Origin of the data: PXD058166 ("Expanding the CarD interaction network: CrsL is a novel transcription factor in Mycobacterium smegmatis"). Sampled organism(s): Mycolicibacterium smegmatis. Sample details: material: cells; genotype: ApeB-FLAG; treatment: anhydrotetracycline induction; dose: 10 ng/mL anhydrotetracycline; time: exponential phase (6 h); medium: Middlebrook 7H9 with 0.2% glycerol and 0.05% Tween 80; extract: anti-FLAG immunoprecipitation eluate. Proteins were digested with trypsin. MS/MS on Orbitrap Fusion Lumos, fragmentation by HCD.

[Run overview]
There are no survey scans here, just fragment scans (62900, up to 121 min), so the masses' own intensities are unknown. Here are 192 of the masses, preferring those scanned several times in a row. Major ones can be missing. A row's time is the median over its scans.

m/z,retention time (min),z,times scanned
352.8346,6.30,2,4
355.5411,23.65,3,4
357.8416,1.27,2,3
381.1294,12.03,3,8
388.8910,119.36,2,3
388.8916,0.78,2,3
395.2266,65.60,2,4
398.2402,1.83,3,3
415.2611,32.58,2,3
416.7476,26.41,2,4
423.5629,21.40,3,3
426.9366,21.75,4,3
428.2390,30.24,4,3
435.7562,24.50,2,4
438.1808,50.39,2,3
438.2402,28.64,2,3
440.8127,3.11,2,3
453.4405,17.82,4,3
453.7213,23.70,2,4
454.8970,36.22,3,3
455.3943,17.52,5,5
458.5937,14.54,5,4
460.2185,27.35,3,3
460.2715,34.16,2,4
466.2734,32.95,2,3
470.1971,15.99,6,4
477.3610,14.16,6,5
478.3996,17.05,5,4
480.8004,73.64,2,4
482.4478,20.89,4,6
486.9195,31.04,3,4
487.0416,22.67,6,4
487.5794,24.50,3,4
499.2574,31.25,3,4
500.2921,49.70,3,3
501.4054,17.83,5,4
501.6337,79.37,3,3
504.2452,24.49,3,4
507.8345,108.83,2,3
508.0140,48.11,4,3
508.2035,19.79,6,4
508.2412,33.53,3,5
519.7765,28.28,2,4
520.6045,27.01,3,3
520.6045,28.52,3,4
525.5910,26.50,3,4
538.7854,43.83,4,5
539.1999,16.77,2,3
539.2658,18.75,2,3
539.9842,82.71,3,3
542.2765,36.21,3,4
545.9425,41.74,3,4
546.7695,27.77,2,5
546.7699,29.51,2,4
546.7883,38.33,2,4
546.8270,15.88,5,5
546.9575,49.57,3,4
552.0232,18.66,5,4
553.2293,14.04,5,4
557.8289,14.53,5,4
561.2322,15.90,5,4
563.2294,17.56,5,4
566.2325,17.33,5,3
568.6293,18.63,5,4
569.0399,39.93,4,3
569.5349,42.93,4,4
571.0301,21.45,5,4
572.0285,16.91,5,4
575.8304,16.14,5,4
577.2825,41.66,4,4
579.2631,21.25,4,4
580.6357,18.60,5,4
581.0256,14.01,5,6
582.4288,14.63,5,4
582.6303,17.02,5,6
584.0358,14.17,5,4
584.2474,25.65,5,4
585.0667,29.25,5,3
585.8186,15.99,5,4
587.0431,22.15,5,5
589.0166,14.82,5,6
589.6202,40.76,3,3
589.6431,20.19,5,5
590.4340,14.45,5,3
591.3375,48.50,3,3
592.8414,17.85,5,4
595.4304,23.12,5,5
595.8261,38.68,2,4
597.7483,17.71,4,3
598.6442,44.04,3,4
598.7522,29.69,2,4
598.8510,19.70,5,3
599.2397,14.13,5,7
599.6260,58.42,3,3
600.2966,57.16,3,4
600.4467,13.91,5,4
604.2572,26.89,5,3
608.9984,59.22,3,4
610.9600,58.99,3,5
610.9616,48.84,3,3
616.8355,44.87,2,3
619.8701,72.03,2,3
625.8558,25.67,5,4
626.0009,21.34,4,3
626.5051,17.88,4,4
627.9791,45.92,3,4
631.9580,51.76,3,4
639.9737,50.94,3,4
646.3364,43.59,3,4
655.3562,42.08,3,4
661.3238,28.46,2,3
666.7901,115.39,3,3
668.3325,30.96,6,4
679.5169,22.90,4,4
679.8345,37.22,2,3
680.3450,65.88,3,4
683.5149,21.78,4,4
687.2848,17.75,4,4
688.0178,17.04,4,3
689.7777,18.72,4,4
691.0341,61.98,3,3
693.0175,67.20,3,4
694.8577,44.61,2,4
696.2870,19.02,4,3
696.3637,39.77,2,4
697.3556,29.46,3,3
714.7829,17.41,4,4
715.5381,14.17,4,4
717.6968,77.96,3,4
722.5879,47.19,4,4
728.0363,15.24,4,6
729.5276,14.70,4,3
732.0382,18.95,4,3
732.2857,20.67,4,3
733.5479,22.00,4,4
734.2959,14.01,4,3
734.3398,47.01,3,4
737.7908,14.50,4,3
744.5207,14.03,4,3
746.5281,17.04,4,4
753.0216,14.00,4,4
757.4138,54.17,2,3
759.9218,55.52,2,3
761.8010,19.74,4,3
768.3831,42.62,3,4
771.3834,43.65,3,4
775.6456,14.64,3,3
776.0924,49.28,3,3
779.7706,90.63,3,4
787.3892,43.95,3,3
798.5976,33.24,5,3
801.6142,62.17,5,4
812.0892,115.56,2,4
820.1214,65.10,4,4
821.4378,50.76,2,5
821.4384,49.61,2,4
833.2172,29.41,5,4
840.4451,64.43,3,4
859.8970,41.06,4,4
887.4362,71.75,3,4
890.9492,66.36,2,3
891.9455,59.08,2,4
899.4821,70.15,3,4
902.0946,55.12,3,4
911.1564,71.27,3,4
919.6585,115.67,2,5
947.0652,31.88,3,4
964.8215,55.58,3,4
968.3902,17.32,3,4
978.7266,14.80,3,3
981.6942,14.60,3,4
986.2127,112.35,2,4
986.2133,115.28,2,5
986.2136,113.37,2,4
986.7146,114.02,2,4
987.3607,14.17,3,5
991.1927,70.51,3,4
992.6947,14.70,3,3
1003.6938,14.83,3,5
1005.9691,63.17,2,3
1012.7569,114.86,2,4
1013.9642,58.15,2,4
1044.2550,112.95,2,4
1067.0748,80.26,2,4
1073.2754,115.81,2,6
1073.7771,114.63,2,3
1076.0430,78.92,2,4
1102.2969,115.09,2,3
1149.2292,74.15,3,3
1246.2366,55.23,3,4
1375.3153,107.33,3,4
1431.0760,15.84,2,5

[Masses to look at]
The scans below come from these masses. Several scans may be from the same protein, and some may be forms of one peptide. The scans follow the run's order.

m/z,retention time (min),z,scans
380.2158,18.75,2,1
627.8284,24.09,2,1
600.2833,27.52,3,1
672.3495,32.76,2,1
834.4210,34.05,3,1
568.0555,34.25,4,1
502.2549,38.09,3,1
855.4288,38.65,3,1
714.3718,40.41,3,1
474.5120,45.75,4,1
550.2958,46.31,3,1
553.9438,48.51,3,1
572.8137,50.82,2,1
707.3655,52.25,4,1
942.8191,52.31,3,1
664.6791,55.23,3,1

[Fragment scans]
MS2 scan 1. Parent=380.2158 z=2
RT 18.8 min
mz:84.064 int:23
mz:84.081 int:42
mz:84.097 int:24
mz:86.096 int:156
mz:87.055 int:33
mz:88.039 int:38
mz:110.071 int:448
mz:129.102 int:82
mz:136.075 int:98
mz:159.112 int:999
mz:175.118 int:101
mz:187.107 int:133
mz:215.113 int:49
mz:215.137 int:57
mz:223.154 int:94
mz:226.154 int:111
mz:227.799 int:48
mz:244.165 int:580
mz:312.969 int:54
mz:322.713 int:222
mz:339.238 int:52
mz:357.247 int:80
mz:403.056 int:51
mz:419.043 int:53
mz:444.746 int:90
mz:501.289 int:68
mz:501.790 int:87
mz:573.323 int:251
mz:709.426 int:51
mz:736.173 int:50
Sequences that fit: no confident match

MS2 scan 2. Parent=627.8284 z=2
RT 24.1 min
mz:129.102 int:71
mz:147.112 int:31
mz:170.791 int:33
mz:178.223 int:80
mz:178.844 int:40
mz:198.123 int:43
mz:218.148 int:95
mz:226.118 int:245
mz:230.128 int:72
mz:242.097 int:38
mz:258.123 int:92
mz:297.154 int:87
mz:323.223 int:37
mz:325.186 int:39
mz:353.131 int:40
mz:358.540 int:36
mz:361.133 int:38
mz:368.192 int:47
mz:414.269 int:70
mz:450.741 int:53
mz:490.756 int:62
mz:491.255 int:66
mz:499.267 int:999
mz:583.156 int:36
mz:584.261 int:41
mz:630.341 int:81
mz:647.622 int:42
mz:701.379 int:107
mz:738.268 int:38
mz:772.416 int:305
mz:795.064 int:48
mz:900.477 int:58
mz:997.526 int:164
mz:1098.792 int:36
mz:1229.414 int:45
Sequences that fit:
- WAPQAASEPVAK | 99%
From: Large ribosomal subunit protein uL22 (rplV, A0QSD6)
Peak assignments:
mz:129.102 int:71 y1-H2O+
mz:147.112 int:31 y1+
mz:170.791 int:33 ?
mz:178.223 int:80 ?
mz:178.844 int:40 ?
mz:198.123 int:43 int PQ-CO
mz:218.148 int:95 y2+
mz:226.118 int:245 int PQ
mz:230.128 int:72 a2+
mz:242.097 int:38 ?
mz:258.123 int:92 b2+
mz:297.154 int:87 int APQ
mz:323.223 int:37 ?
mz:325.186 int:39 ?
mz:353.131 int:40 ?
mz:358.540 int:36 ?
mz:361.133 int:38 ?
mz:368.192 int:47 int APQA
mz:414.269 int:70 y4+
mz:450.741 int:53 y9++
mz:490.756 int:62 y10-NH3++
mz:491.255 int:66 y10-NH3++ isotope
mz:499.267 int:999 y10++
mz:583.156 int:36 ?
mz:584.261 int:41 int PQAASE
mz:630.341 int:81 y6+
mz:647.622 int:42 ?
mz:701.379 int:107 y7+
mz:738.268 int:38 ?
mz:772.416 int:305 y8+
mz:795.064 int:48 ?
mz:900.477 int:58 y9+
mz:997.526 int:164 y10+
mz:1098.792 int:36 ?
mz:1229.414 int:45 ?

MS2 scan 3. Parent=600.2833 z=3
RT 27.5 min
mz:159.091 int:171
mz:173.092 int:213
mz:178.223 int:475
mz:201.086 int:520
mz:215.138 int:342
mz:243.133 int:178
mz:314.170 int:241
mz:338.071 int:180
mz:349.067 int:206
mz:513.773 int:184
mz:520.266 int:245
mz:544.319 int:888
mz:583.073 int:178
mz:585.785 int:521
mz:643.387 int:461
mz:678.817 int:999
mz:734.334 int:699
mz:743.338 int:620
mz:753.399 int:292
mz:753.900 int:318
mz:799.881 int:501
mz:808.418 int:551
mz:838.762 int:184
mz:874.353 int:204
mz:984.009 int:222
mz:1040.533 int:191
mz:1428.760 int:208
Sequences that fit:
- AEIEGEMGDSHVGLQAR | 90%
From: Protein RecA (recA, Q59560)
Peak assignments:
mz:159.091 int:171 ?
mz:173.092 int:213 a2+
mz:178.223 int:475 ?
mz:201.086 int:520 b2+
mz:215.138 int:342 int EI-CO
mz:243.133 int:178 int EI
mz:314.170 int:241 b3+
mz:338.071 int:180 ?
mz:349.067 int:206 ?
mz:513.773 int:184 ?
mz:520.266 int:245 y10++
mz:544.319 int:888 y5+
mz:583.073 int:178 ?
mz:585.785 int:521 y11++
mz:643.387 int:461 y6+
mz:678.817 int:999 y13++
mz:734.334 int:699 y14-H2O++
mz:743.338 int:620 y14++
mz:753.399 int:292 ?
mz:753.900 int:318 ?
mz:799.881 int:501 y15++
mz:808.418 int:551 ?
mz:838.762 int:184 ?
mz:874.353 int:204 ?
mz:984.009 int:222 ?
mz:1040.533 int:191 ?
mz:1428.760 int:208 ?

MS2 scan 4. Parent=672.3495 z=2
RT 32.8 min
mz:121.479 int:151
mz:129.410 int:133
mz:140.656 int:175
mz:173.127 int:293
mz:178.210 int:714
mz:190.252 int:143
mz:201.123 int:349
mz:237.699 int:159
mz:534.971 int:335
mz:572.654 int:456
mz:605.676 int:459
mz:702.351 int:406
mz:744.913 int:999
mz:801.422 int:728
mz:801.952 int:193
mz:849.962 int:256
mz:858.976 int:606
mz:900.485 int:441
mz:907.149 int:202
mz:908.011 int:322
Sequences that fit:
- EGASVVVNDLGGAR | 60%
From: Short-chain dehydrogenase/reductase SDR (MSMEI_0093, I7F4L2), if the peptide is right
Peak assignments:
mz:121.479 int:151 ?
mz:129.410 int:133 ?
mz:140.656 int:175 ?
mz:173.127 int:293 ?
mz:178.210 int:714 ?
mz:190.252 int:143 ?
mz:201.123 int:349 ?
mz:237.699 int:159 ?
mz:534.971 int:335 ?
mz:572.654 int:456 ?
mz:605.676 int:459 ?
mz:702.351 int:406 y7+
mz:744.913 int:999 ?
mz:801.422 int:728 y8+
mz:801.952 int:193 ?
mz:849.962 int:256 ?
mz:858.976 int:606 ?
mz:900.485 int:441 y9+
mz:907.149 int:202 ?
mz:908.011 int:322 ?

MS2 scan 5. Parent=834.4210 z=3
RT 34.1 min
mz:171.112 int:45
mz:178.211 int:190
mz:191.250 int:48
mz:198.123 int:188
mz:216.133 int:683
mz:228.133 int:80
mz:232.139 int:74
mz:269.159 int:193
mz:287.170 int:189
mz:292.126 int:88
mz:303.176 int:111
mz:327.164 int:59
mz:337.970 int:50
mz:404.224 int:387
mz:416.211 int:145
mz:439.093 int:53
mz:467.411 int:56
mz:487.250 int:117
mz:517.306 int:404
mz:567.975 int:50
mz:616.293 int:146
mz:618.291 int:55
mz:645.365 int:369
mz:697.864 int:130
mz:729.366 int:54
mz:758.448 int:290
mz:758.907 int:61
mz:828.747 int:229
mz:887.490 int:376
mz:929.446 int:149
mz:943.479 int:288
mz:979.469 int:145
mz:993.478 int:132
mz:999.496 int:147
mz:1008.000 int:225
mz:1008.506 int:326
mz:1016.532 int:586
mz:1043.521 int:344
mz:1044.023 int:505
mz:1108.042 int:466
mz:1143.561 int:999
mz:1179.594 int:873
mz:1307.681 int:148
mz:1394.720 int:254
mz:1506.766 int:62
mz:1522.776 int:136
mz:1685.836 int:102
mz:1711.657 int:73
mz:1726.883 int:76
Sequences that fit:
- SKAEAESLYQSKYEELQITAGR | 99%
From: Keratin, type II cytoskeletal 1 (KRT1, P04264, Homo sapiens) (or a close relative), a common contaminant
Peak assignments:
mz:171.112 int:45 ?
mz:178.211 int:190 ?
mz:191.250 int:48 ?
mz:198.123 int:188 b2-H2O+
mz:216.133 int:683 b2+
mz:228.133 int:80 ?
mz:232.139 int:74 y2+
mz:269.159 int:193 b3-H2O+
mz:287.170 int:189 b3+
mz:292.126 int:88 int YQ
mz:303.176 int:111 y3+
mz:327.164 int:59 ?
mz:337.970 int:50 ?
mz:404.224 int:387 y4+
mz:416.211 int:145 b4+
mz:439.093 int:53 ?
mz:467.411 int:56 ?
mz:487.250 int:117 b5+
mz:517.306 int:404 y5+
mz:567.975 int:50 ?
mz:616.293 int:146 b6+
mz:618.291 int:55 ?
mz:645.365 int:369 y6+
mz:697.864 int:130 y12++
mz:729.366 int:54 ?
mz:758.448 int:290 y7+
mz:758.907 int:61 ?
mz:828.747 int:229 prec-NH3+++
mz:887.490 int:376 y8+
mz:929.446 int:149 ?
mz:943.479 int:288 y16++
mz:979.469 int:145 b9+
mz:993.478 int:132 ?
mz:999.496 int:147 y9-NH3+
mz:1008.000 int:225 y17++
mz:1008.506 int:326 y17++ isotope
mz:1016.532 int:586 y9+
mz:1043.521 int:344 y18++
mz:1044.023 int:505 y18++ isotope
mz:1108.042 int:466 y19++
mz:1143.561 int:999 y20++
mz:1179.594 int:873 y10+
mz:1307.681 int:148 y11+
mz:1394.720 int:254 y12+
mz:1506.766 int:62 ?
mz:1522.776 int:136 y13+
mz:1685.836 int:102 y14+
mz:1711.657 int:73 ?
mz:1726.883 int:76 ?

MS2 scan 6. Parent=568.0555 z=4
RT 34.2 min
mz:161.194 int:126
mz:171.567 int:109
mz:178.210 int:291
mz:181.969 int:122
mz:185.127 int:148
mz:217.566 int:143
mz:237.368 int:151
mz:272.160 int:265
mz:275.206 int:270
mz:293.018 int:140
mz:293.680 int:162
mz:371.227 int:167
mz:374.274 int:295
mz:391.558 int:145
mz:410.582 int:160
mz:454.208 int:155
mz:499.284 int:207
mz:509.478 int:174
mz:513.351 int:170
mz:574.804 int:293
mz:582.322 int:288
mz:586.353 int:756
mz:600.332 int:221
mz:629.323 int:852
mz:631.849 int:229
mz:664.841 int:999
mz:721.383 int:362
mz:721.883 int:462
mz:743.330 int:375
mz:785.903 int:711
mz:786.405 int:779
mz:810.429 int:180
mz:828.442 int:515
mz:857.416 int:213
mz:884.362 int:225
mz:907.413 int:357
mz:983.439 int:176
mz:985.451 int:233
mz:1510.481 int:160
Sequences that fit:
- TGLVQTVEIAGVDREDPDVKK | 99%
From: Short chain dehydrogenase (MSMEG_1011, A0QR74)
Peak assignments:
mz:161.194 int:126 ?
mz:171.567 int:109 ?
mz:178.210 int:291 ?
mz:181.969 int:122 ?
mz:185.127 int:148 int IA
mz:217.566 int:143 ?
mz:237.368 int:151 ?
mz:272.160 int:265 b3+
mz:275.206 int:270 y2+
mz:293.018 int:140 ?
mz:293.680 int:162 y5++
mz:371.227 int:167 b4+
mz:374.274 int:295 y3+
mz:391.558 int:145 ?
mz:410.582 int:160 ?
mz:454.208 int:155 ?
mz:499.284 int:207 b5+
mz:509.478 int:174 ?
mz:513.351 int:170 ?
mz:574.804 int:293 ?
mz:582.322 int:288 b6-H2O+
mz:586.353 int:756 y5+
mz:600.332 int:221 b6+
mz:629.323 int:852 y11++
mz:631.849 int:229 ?
mz:664.841 int:999 y12++
mz:721.383 int:362 y13++
mz:721.883 int:462 y13++ isotope
mz:743.330 int:375 ?
mz:785.903 int:711 y14++
mz:786.405 int:779 y14++ isotope
mz:810.429 int:180 b8-H2O+
mz:828.442 int:515 b8+
mz:857.416 int:213 ?
mz:884.362 int:225 ?
mz:907.413 int:357 ?
mz:983.439 int:176 ?
mz:985.451 int:233 ?
mz:1510.481 int:160 ?

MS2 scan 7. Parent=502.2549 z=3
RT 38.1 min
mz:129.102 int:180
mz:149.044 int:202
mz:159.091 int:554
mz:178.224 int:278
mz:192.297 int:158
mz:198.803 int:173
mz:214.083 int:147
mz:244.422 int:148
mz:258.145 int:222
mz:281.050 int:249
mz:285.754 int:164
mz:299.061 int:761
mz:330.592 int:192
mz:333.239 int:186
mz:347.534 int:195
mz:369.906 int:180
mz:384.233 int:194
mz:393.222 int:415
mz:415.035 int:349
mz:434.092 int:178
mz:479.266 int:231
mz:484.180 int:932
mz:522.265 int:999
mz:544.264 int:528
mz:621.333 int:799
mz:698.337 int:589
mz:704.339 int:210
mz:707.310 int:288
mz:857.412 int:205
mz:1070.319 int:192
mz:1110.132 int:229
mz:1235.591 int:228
Sequences that fit:
- RINC(+57.02)PGWVEAFR | 99%
From: Short-chain dehydrogenase/reductase SDR (MSMEI_4090, I7FPA9)
Peak assignments:
mz:129.102 int:180 ?
mz:149.044 int:202 ?
mz:159.091 int:554 imm W
mz:178.224 int:278 ?
mz:192.297 int:158 ?
mz:198.803 int:173 ?
mz:214.083 int:147 ?
mz:244.422 int:148 ?
mz:258.145 int:222 ?
mz:281.050 int:249 ?
mz:285.754 int:164 ?
mz:299.061 int:761 ?
mz:330.592 int:192 ?
mz:333.239 int:186 ?
mz:347.534 int:195 ?
mz:369.906 int:180 ?
mz:384.233 int:194 b3+
mz:393.222 int:415 y3+
mz:415.035 int:349 ?
mz:434.092 int:178 ?
mz:479.266 int:231 ?
mz:484.180 int:932 ?
mz:522.265 int:999 y4+
mz:544.264 int:528 b4+
mz:621.333 int:799 y5+
mz:698.337 int:589 b6+
mz:704.339 int:210 ?
mz:707.310 int:288 ?
mz:857.412 int:205 ?
mz:1070.319 int:192 ?
mz:1110.132 int:229 ?
mz:1235.591 int:228 ?

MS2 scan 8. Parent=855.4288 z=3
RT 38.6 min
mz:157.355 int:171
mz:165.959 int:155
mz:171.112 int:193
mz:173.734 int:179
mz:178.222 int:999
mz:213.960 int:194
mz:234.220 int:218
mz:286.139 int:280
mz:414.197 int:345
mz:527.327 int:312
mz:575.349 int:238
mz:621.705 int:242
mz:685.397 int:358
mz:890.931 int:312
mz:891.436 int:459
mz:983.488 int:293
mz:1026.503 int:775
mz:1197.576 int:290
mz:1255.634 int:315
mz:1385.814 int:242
Sequences that fit:
- AVDAGVSAISVSN(+0.98)HGGNNLDGTPAAIR | 75%
From: Pre-mycofactocin synthase (mftD, A0QSB9), if the peptide is right
Peak assignments:
mz:157.355 int:171 ?
mz:165.959 int:155 ?
mz:171.112 int:193 b2+
mz:173.734 int:179 ?
mz:178.222 int:999 ?
mz:213.960 int:194 ?
mz:234.220 int:218 ?
mz:286.139 int:280 b3+
mz:414.197 int:345 b5+
mz:527.327 int:312 y5+
mz:575.349 int:238 ?
mz:621.705 int:242 ?
mz:685.397 int:358 y7+
mz:890.931 int:312 y18++
mz:891.436 int:459 y18++ isotope
mz:983.488 int:293 ?
mz:1026.503 int:775 y21++
mz:1197.576 int:290 y25++
mz:1255.634 int:315 y13+
mz:1385.814 int:242 ?

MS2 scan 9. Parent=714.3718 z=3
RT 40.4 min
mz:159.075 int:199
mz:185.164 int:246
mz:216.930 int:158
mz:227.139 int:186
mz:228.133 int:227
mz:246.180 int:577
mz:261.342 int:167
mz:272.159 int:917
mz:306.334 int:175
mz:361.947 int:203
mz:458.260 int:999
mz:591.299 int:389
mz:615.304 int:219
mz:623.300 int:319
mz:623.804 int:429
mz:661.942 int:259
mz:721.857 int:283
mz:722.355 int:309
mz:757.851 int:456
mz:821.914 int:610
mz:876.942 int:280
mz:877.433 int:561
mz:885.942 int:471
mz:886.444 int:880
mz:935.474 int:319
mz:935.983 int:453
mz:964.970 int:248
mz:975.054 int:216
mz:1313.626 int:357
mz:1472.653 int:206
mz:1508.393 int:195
Against scan 6, the neutral mass is about 128.10 Da lighter. Shared peaks include that scan's b3+. Moved by the same mass, divided by the ion's charge: scan 6's y3+ to 246.180 (y2+ here), y5+ to 458.260 (y4+ here), y14++ to 721.857 (y13++ here).
Sequences that fit:
- TGLVQTVEIAGVDREDPDVK | 90%
From: Short chain dehydrogenase (MSMEG_1011, A0QR74)
Peak assignments:
mz:159.075 int:199 b2+
mz:185.164 int:246 ?
mz:216.930 int:158 ?
mz:227.139 int:186 ?
mz:228.133 int:227 int VQ
mz:246.180 int:577 y2+
mz:261.342 int:167 ?
mz:272.159 int:917 b3+
mz:306.334 int:175 ?
mz:361.947 int:203 ?
mz:458.260 int:999 y4+
mz:591.299 int:389 ?
mz:615.304 int:219 ?
mz:623.300 int:319 ?
mz:623.804 int:429 ?
mz:661.942 int:259 ?
mz:721.857 int:283 y13++
mz:722.355 int:309 y13++ isotope
mz:757.851 int:456 ?
mz:821.914 int:610 y15++
mz:876.942 int:280 y16-H2O++
mz:877.433 int:561 y16-NH3++
mz:885.942 int:471 y16++
mz:886.444 int:880 y16++ isotope
mz:935.474 int:319 y17++
mz:935.983 int:453 y17++ isotope
mz:964.970 int:248 ?
mz:975.054 int:216 ?
mz:1313.626 int:357 ?
mz:1472.653 int:206 ?
mz:1508.393 int:195 ?

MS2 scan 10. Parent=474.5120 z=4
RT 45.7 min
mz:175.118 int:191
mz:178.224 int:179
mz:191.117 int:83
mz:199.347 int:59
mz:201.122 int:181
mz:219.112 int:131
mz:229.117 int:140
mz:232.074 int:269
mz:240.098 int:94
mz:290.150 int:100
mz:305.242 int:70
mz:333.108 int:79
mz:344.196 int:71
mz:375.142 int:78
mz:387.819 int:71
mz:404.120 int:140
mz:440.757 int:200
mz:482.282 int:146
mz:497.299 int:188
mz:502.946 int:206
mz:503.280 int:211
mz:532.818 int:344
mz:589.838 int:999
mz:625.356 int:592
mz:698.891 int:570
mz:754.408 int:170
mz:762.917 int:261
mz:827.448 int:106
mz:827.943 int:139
Sequences that fit:
- AAVEQFANALRLEVAHR | 99%
From: Short-chain dehydrogenase/reductase SDR (MSMEI_4090, I7FPA9)
Peak assignments:
mz:175.118 int:191 y1+
mz:178.224 int:179 ?
mz:191.117 int:83 int FA-CO
mz:199.347 int:59 ?
mz:201.122 int:181 int VE-CO
mz:219.112 int:131 int FA
mz:229.117 int:140 int VE
mz:232.074 int:269 ?
mz:240.098 int:94 ?
mz:290.150 int:100 ?
mz:305.242 int:70 ?
mz:333.108 int:79 ?
mz:344.196 int:71 ?
mz:375.142 int:78 ?
mz:387.819 int:71 ?
mz:404.120 int:140 ?
mz:440.757 int:200 y7++
mz:482.282 int:146 y4+
mz:497.299 int:188 y8++
mz:502.946 int:206 ?
mz:503.280 int:211 ?
mz:532.818 int:344 y9++
mz:589.838 int:999 y10++
mz:625.356 int:592 y11++
mz:698.891 int:570 y12++
mz:754.408 int:170 y13-NH3++
mz:762.917 int:261 y13++
mz:827.448 int:106 y14++
mz:827.943 int:139 y14++ isotope

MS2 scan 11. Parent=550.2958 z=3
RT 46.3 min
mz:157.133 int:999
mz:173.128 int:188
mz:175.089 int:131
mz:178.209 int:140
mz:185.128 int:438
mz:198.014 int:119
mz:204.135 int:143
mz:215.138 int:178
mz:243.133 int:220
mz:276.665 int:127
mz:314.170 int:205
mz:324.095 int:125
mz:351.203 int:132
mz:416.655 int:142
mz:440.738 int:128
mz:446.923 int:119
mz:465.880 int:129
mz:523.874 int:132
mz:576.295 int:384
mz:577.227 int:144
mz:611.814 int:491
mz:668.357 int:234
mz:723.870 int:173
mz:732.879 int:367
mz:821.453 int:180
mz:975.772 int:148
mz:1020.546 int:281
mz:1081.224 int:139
Sequences that fit:
- ALELAMAQIDKNFGK | 99%
From: Protein RecA (recA, Q59560)
Peak assignments:
mz:157.133 int:999 a2+
mz:173.128 int:188 ?
mz:175.089 int:131 ?
mz:178.209 int:140 ?
mz:185.128 int:438 b2+
mz:198.014 int:119 ?
mz:204.135 int:143 y2+
mz:215.138 int:178 int LE-CO
mz:243.133 int:220 int LE
mz:276.665 int:127 ?
mz:314.170 int:205 b3+
mz:324.095 int:125 ?
mz:351.203 int:132 y3+
mz:416.655 int:142 ?
mz:440.738 int:128 ?
mz:446.923 int:119 ?
mz:465.880 int:129 ?
mz:523.874 int:132 ?
mz:576.295 int:384 y10++
mz:577.227 int:144 ?
mz:611.814 int:491 y11++
mz:668.357 int:234 y12++
mz:723.870 int:173 y13-H2O++
mz:732.879 int:367 y13++
mz:821.453 int:180 y7+
mz:975.772 int:148 ?
mz:1020.546 int:281 y9+
mz:1081.224 int:139 ?

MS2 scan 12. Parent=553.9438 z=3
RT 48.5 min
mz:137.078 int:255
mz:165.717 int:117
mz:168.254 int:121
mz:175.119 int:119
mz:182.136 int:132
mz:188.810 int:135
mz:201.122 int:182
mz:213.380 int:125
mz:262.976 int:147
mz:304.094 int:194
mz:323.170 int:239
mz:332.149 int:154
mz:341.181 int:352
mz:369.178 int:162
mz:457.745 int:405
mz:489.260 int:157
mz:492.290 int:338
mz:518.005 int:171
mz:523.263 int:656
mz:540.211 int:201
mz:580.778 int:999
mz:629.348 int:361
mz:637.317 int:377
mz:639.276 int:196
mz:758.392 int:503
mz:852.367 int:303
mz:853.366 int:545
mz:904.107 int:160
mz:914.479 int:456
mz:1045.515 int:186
Sequences that fit:
- EGSLIDMGVEHGFIR | 99%
From: Protein RecA (recA, Q59560)
Peak assignments:
mz:137.078 int:255 ?
mz:165.717 int:117 ?
mz:168.254 int:121 ?
mz:175.119 int:119 y1+
mz:182.136 int:132 ?
mz:188.810 int:135 ?
mz:201.122 int:182 int SL
mz:213.380 int:125 ?
mz:262.976 int:147 ?
mz:304.094 int:194 int DMG
mz:323.170 int:239 ?
mz:332.149 int:154 ?
mz:341.181 int:352 ?
mz:369.178 int:162 b4-H2O+
mz:457.745 int:405 y8++
mz:489.260 int:157 ?
mz:492.290 int:338 y4+
mz:518.005 int:171 ?
mz:523.263 int:656 y9++
mz:540.211 int:201 ?
mz:580.778 int:999 y10++
mz:629.348 int:361 y5+
mz:637.317 int:377 y11++
mz:639.276 int:196 ?
mz:758.392 int:503 y6+
mz:852.367 int:303 ?
mz:853.366 int:545 ?
mz:904.107 int:160 ?
mz:914.479 int:456 y8+
mz:1045.515 int:186 y9+

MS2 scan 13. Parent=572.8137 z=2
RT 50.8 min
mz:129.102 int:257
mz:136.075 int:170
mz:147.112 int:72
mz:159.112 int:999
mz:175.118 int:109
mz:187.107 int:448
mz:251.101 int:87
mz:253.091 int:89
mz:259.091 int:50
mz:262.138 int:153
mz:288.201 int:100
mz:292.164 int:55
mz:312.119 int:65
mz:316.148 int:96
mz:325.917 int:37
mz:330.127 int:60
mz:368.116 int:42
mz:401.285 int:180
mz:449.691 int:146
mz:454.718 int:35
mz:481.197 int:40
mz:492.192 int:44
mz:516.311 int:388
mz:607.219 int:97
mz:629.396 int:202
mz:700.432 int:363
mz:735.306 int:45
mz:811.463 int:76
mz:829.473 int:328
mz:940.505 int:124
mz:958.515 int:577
Sequences that fit:
- SVEEALDILR | 99%
From: Large ribosomal subunit protein uL22 (rplV, A0QSD6)
Peak assignments:
mz:129.102 int:257 ?
mz:136.075 int:170 ?
mz:147.112 int:72 ?
mz:159.112 int:999 a2+
mz:175.118 int:109 y1+
mz:187.107 int:448 b2+
mz:251.101 int:87 ?
mz:253.091 int:89 ?
mz:259.091 int:50 int EE
mz:262.138 int:153 ?
mz:288.201 int:100 y2+
mz:292.164 int:55 ?
mz:312.119 int:65 int EEA-H2O
mz:316.148 int:96 b3+
mz:325.917 int:37 ?
mz:330.127 int:60 int EEA
mz:368.116 int:42 ?
mz:401.285 int:180 y3+
mz:449.691 int:146 ?
mz:454.718 int:35 ?
mz:481.197 int:40 ?
mz:492.192 int:44 ?
mz:516.311 int:388 y4+
mz:607.219 int:97 ?
mz:629.396 int:202 y5+
mz:700.432 int:363 y6+
mz:735.306 int:45 ?
mz:811.463 int:76 y7-H2O+
mz:829.473 int:328 y7+
mz:940.505 int:124 y8-H2O+
mz:958.515 int:577 y8+

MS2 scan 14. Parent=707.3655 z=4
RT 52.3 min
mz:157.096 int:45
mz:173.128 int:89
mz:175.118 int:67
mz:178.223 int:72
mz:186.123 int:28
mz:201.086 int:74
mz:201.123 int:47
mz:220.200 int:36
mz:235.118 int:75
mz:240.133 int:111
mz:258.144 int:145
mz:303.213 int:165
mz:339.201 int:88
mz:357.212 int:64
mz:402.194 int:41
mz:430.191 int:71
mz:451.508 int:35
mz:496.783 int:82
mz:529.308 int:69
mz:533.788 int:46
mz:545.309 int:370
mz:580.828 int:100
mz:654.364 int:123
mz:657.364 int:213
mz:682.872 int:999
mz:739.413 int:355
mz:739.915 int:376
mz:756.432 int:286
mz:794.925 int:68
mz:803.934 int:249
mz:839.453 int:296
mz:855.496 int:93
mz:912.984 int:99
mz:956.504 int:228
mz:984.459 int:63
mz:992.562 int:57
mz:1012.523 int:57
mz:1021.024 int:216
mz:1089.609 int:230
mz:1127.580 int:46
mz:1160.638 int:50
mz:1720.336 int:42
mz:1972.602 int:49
Sequences that fit:
- GVTVTDNVESFAELGFAPHVVGAPEKR | 99%
From: Pre-mycofactocin synthase (mftD, A0QSB9)
Peak assignments:
mz:157.096 int:45 b2+
mz:173.128 int:89 int VT-CO
mz:175.118 int:67 y1+
mz:178.223 int:72 ?
mz:186.123 int:28 ?
mz:201.086 int:74 int AE
mz:201.123 int:47 int VT
mz:220.200 int:36 ?
mz:235.118 int:75 int PH
mz:240.133 int:111 b3-H2O+
mz:258.144 int:145 b3+
mz:303.213 int:165 y2+
mz:339.201 int:88 b4-H2O+
mz:357.212 int:64 b4+
mz:402.194 int:41 ?
mz:430.191 int:71 int VTDN
mz:451.508 int:35 ?
mz:496.783 int:82 y9++
mz:529.308 int:69 y4+
mz:533.788 int:46 ?
mz:545.309 int:370 y10++
mz:580.828 int:100 y11++
mz:654.364 int:123 y12++
mz:657.364 int:213 y6+
mz:682.872 int:999 y13++
mz:739.413 int:355 y14++
mz:739.915 int:376 y14++ isotope
mz:756.432 int:286 y7+
mz:794.925 int:68 y15-H2O++
mz:803.934 int:249 y15++
mz:839.453 int:296 y16++
mz:855.496 int:93 y8+
mz:912.984 int:99 y17++
mz:956.504 int:228 y18++
mz:984.459 int:63 b10-H2O+
mz:992.562 int:57 y9+
mz:1012.523 int:57 ?
mz:1021.024 int:216 y19++
mz:1089.609 int:230 y10+
mz:1127.580 int:46 y21++
mz:1160.638 int:50 y11+
mz:1720.336 int:42 ?
mz:1972.602 int:49 ?

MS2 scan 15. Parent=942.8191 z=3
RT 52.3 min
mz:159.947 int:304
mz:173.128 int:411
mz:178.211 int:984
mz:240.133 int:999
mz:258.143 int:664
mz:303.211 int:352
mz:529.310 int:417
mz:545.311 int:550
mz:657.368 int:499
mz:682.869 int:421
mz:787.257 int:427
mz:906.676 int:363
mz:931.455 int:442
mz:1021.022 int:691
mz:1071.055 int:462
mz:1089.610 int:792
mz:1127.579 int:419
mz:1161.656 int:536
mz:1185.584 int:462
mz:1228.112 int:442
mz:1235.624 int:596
The same neutral mass as scan 14, in a different charge state and at about the same time. Recurring here: that scan's y2+, y4+, y6+, y10+, y10++, y13++, y19++ and y21++.
Sequences that fit:
- GVTVTDNVESFAELGFAPHVVGAPEKR | 90%
From: Pre-mycofactocin synthase (mftD, A0QSB9)
Peak assignments:
mz:159.947 int:304 ?
mz:173.128 int:411 ?
mz:178.211 int:984 ?
mz:240.133 int:999 b3-H2O+
mz:258.143 int:664 b3+
mz:303.211 int:352 y2+
mz:529.310 int:417 y4+
mz:545.311 int:550 y10++
mz:657.368 int:499 y6+
mz:682.869 int:421 y13++
mz:787.257 int:427 ?
mz:906.676 int:363 ?
mz:931.455 int:442 ?
mz:1021.022 int:691 y19++
mz:1071.055 int:462 ?
mz:1089.610 int:792 y10+
mz:1127.579 int:419 y21++
mz:1161.656 int:536 ?
mz:1185.584 int:462 ?
mz:1228.112 int:442 ?
mz:1235.624 int:596 y23++

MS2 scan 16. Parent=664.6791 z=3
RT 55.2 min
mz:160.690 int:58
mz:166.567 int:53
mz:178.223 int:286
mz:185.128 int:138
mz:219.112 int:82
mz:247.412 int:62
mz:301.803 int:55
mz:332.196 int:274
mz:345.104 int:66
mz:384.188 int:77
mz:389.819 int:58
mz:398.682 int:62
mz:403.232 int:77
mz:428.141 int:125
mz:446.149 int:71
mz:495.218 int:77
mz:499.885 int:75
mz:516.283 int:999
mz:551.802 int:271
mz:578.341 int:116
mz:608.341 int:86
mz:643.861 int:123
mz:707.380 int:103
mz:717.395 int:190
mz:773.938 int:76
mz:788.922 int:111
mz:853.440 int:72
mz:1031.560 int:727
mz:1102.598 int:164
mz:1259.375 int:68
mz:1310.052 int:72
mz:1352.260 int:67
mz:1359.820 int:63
Sequences that fit:
- GGDDTLFALAPGAVEFGAKR | 90%
From: Large ribosomal subunit protein bL27 (rpmA, A0R150)
Peak assignments:
mz:160.690 int:58 ?
mz:166.567 int:53 ?
mz:178.223 int:286 ?
mz:185.128 int:138 int AL
mz:219.112 int:82 int FA
mz:247.412 int:62 ?
mz:301.803 int:55 ?
mz:332.196 int:274 int LFA
mz:345.104 int:66 b4+
mz:384.188 int:77 ?
mz:389.819 int:58 ?
mz:398.682 int:62 ?
mz:403.232 int:77 int FALA
mz:428.141 int:125 b5-H2O+
mz:446.149 int:71 b5+
mz:495.218 int:77 ?
mz:499.885 int:75 ?
mz:516.283 int:999 y10++
mz:551.802 int:271 y11++
mz:578.341 int:116 y5+
mz:608.341 int:86 y12++
mz:643.861 int:123 y13++
mz:707.380 int:103 y6+
mz:717.395 int:190 y14++
mz:773.938 int:76 y15++
mz:788.922 int:111 ?
mz:853.440 int:72 ?
mz:1031.560 int:727 y10+
mz:1102.598 int:164 y11+
mz:1259.375 int:68 ?
mz:1310.052 int:72 ?
mz:1352.260 int:67 ?
mz:1359.820 int:63 ?

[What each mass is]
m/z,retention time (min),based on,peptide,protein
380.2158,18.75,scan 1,unlabelled,-
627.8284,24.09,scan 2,WAPQAASEPVAK,rplV
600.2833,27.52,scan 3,AEIEGEMGDSHVGLQAR,recA
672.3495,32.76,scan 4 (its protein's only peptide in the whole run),EGASVVVNDLGGAR (uncertain),"Short-chain dehydrogenase/reductase SDR (I7F4L2), if the peptide is right (rests on one peptide)"
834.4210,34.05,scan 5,SKAEAESLYQSKYEELQITAGR,"KRT1 of Homo sapiens (or a close relative), a contaminant"
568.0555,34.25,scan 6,TGLVQTVEIAGVDREDPDVKK,Short chain dehydrogenase (A0QR74)
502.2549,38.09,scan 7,RINC(+57.02)PGWVEAFR,Short-chain dehydrogenase/reductase SDR (I7FPA9)
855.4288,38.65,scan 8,AVDAGVSAISVSN(+0.98)HGGNNLDGTPAAIR (uncertain),"mftD, if the peptide is right"
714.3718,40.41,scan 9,TGLVQTVEIAGVDREDPDVK,Short chain dehydrogenase (A0QR74)
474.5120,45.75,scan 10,AAVEQFANALRLEVAHR,Short-chain dehydrogenase/reductase SDR (I7FPA9)
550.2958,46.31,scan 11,ALELAMAQIDKNFGK,recA
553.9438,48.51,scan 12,EGSLIDMGVEHGFIR,recA
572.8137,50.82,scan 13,SVEEALDILR,rplV
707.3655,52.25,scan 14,GVTVTDNVESFAELGFAPHVVGAPEKR,mftD
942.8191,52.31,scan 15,GVTVTDNVESFAELGFAPHVVGAPEKR,mftD
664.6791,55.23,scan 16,GGDDTLFALAPGAVEFGAKR,rpmA

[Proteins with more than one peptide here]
- Scans 2 and 13: 2 peptides of Large ribosomal subunit protein uL22 (rplV, A0QSD6). These scans cover residues 35-56 of its 153 residues.
- Scans 3, 11 and 12: 3 peptides of Protein RecA (recA, Q59560). These scans cover residues 11-25, 155-171 and 273-287 of its 349 residues.
- Scans 6 and 9: 2 peptides of Short chain dehydrogenase (MSMEG_1011, A0QR74). These scans cover residues 195-215 of its 287 residues.
- Scans 7 and 10: 2 peptides of Short-chain dehydrogenase/reductase SDR (MSMEI_4090, I7FPA9). These scans cover residues 160-176 and 237-248 of its 295 residues.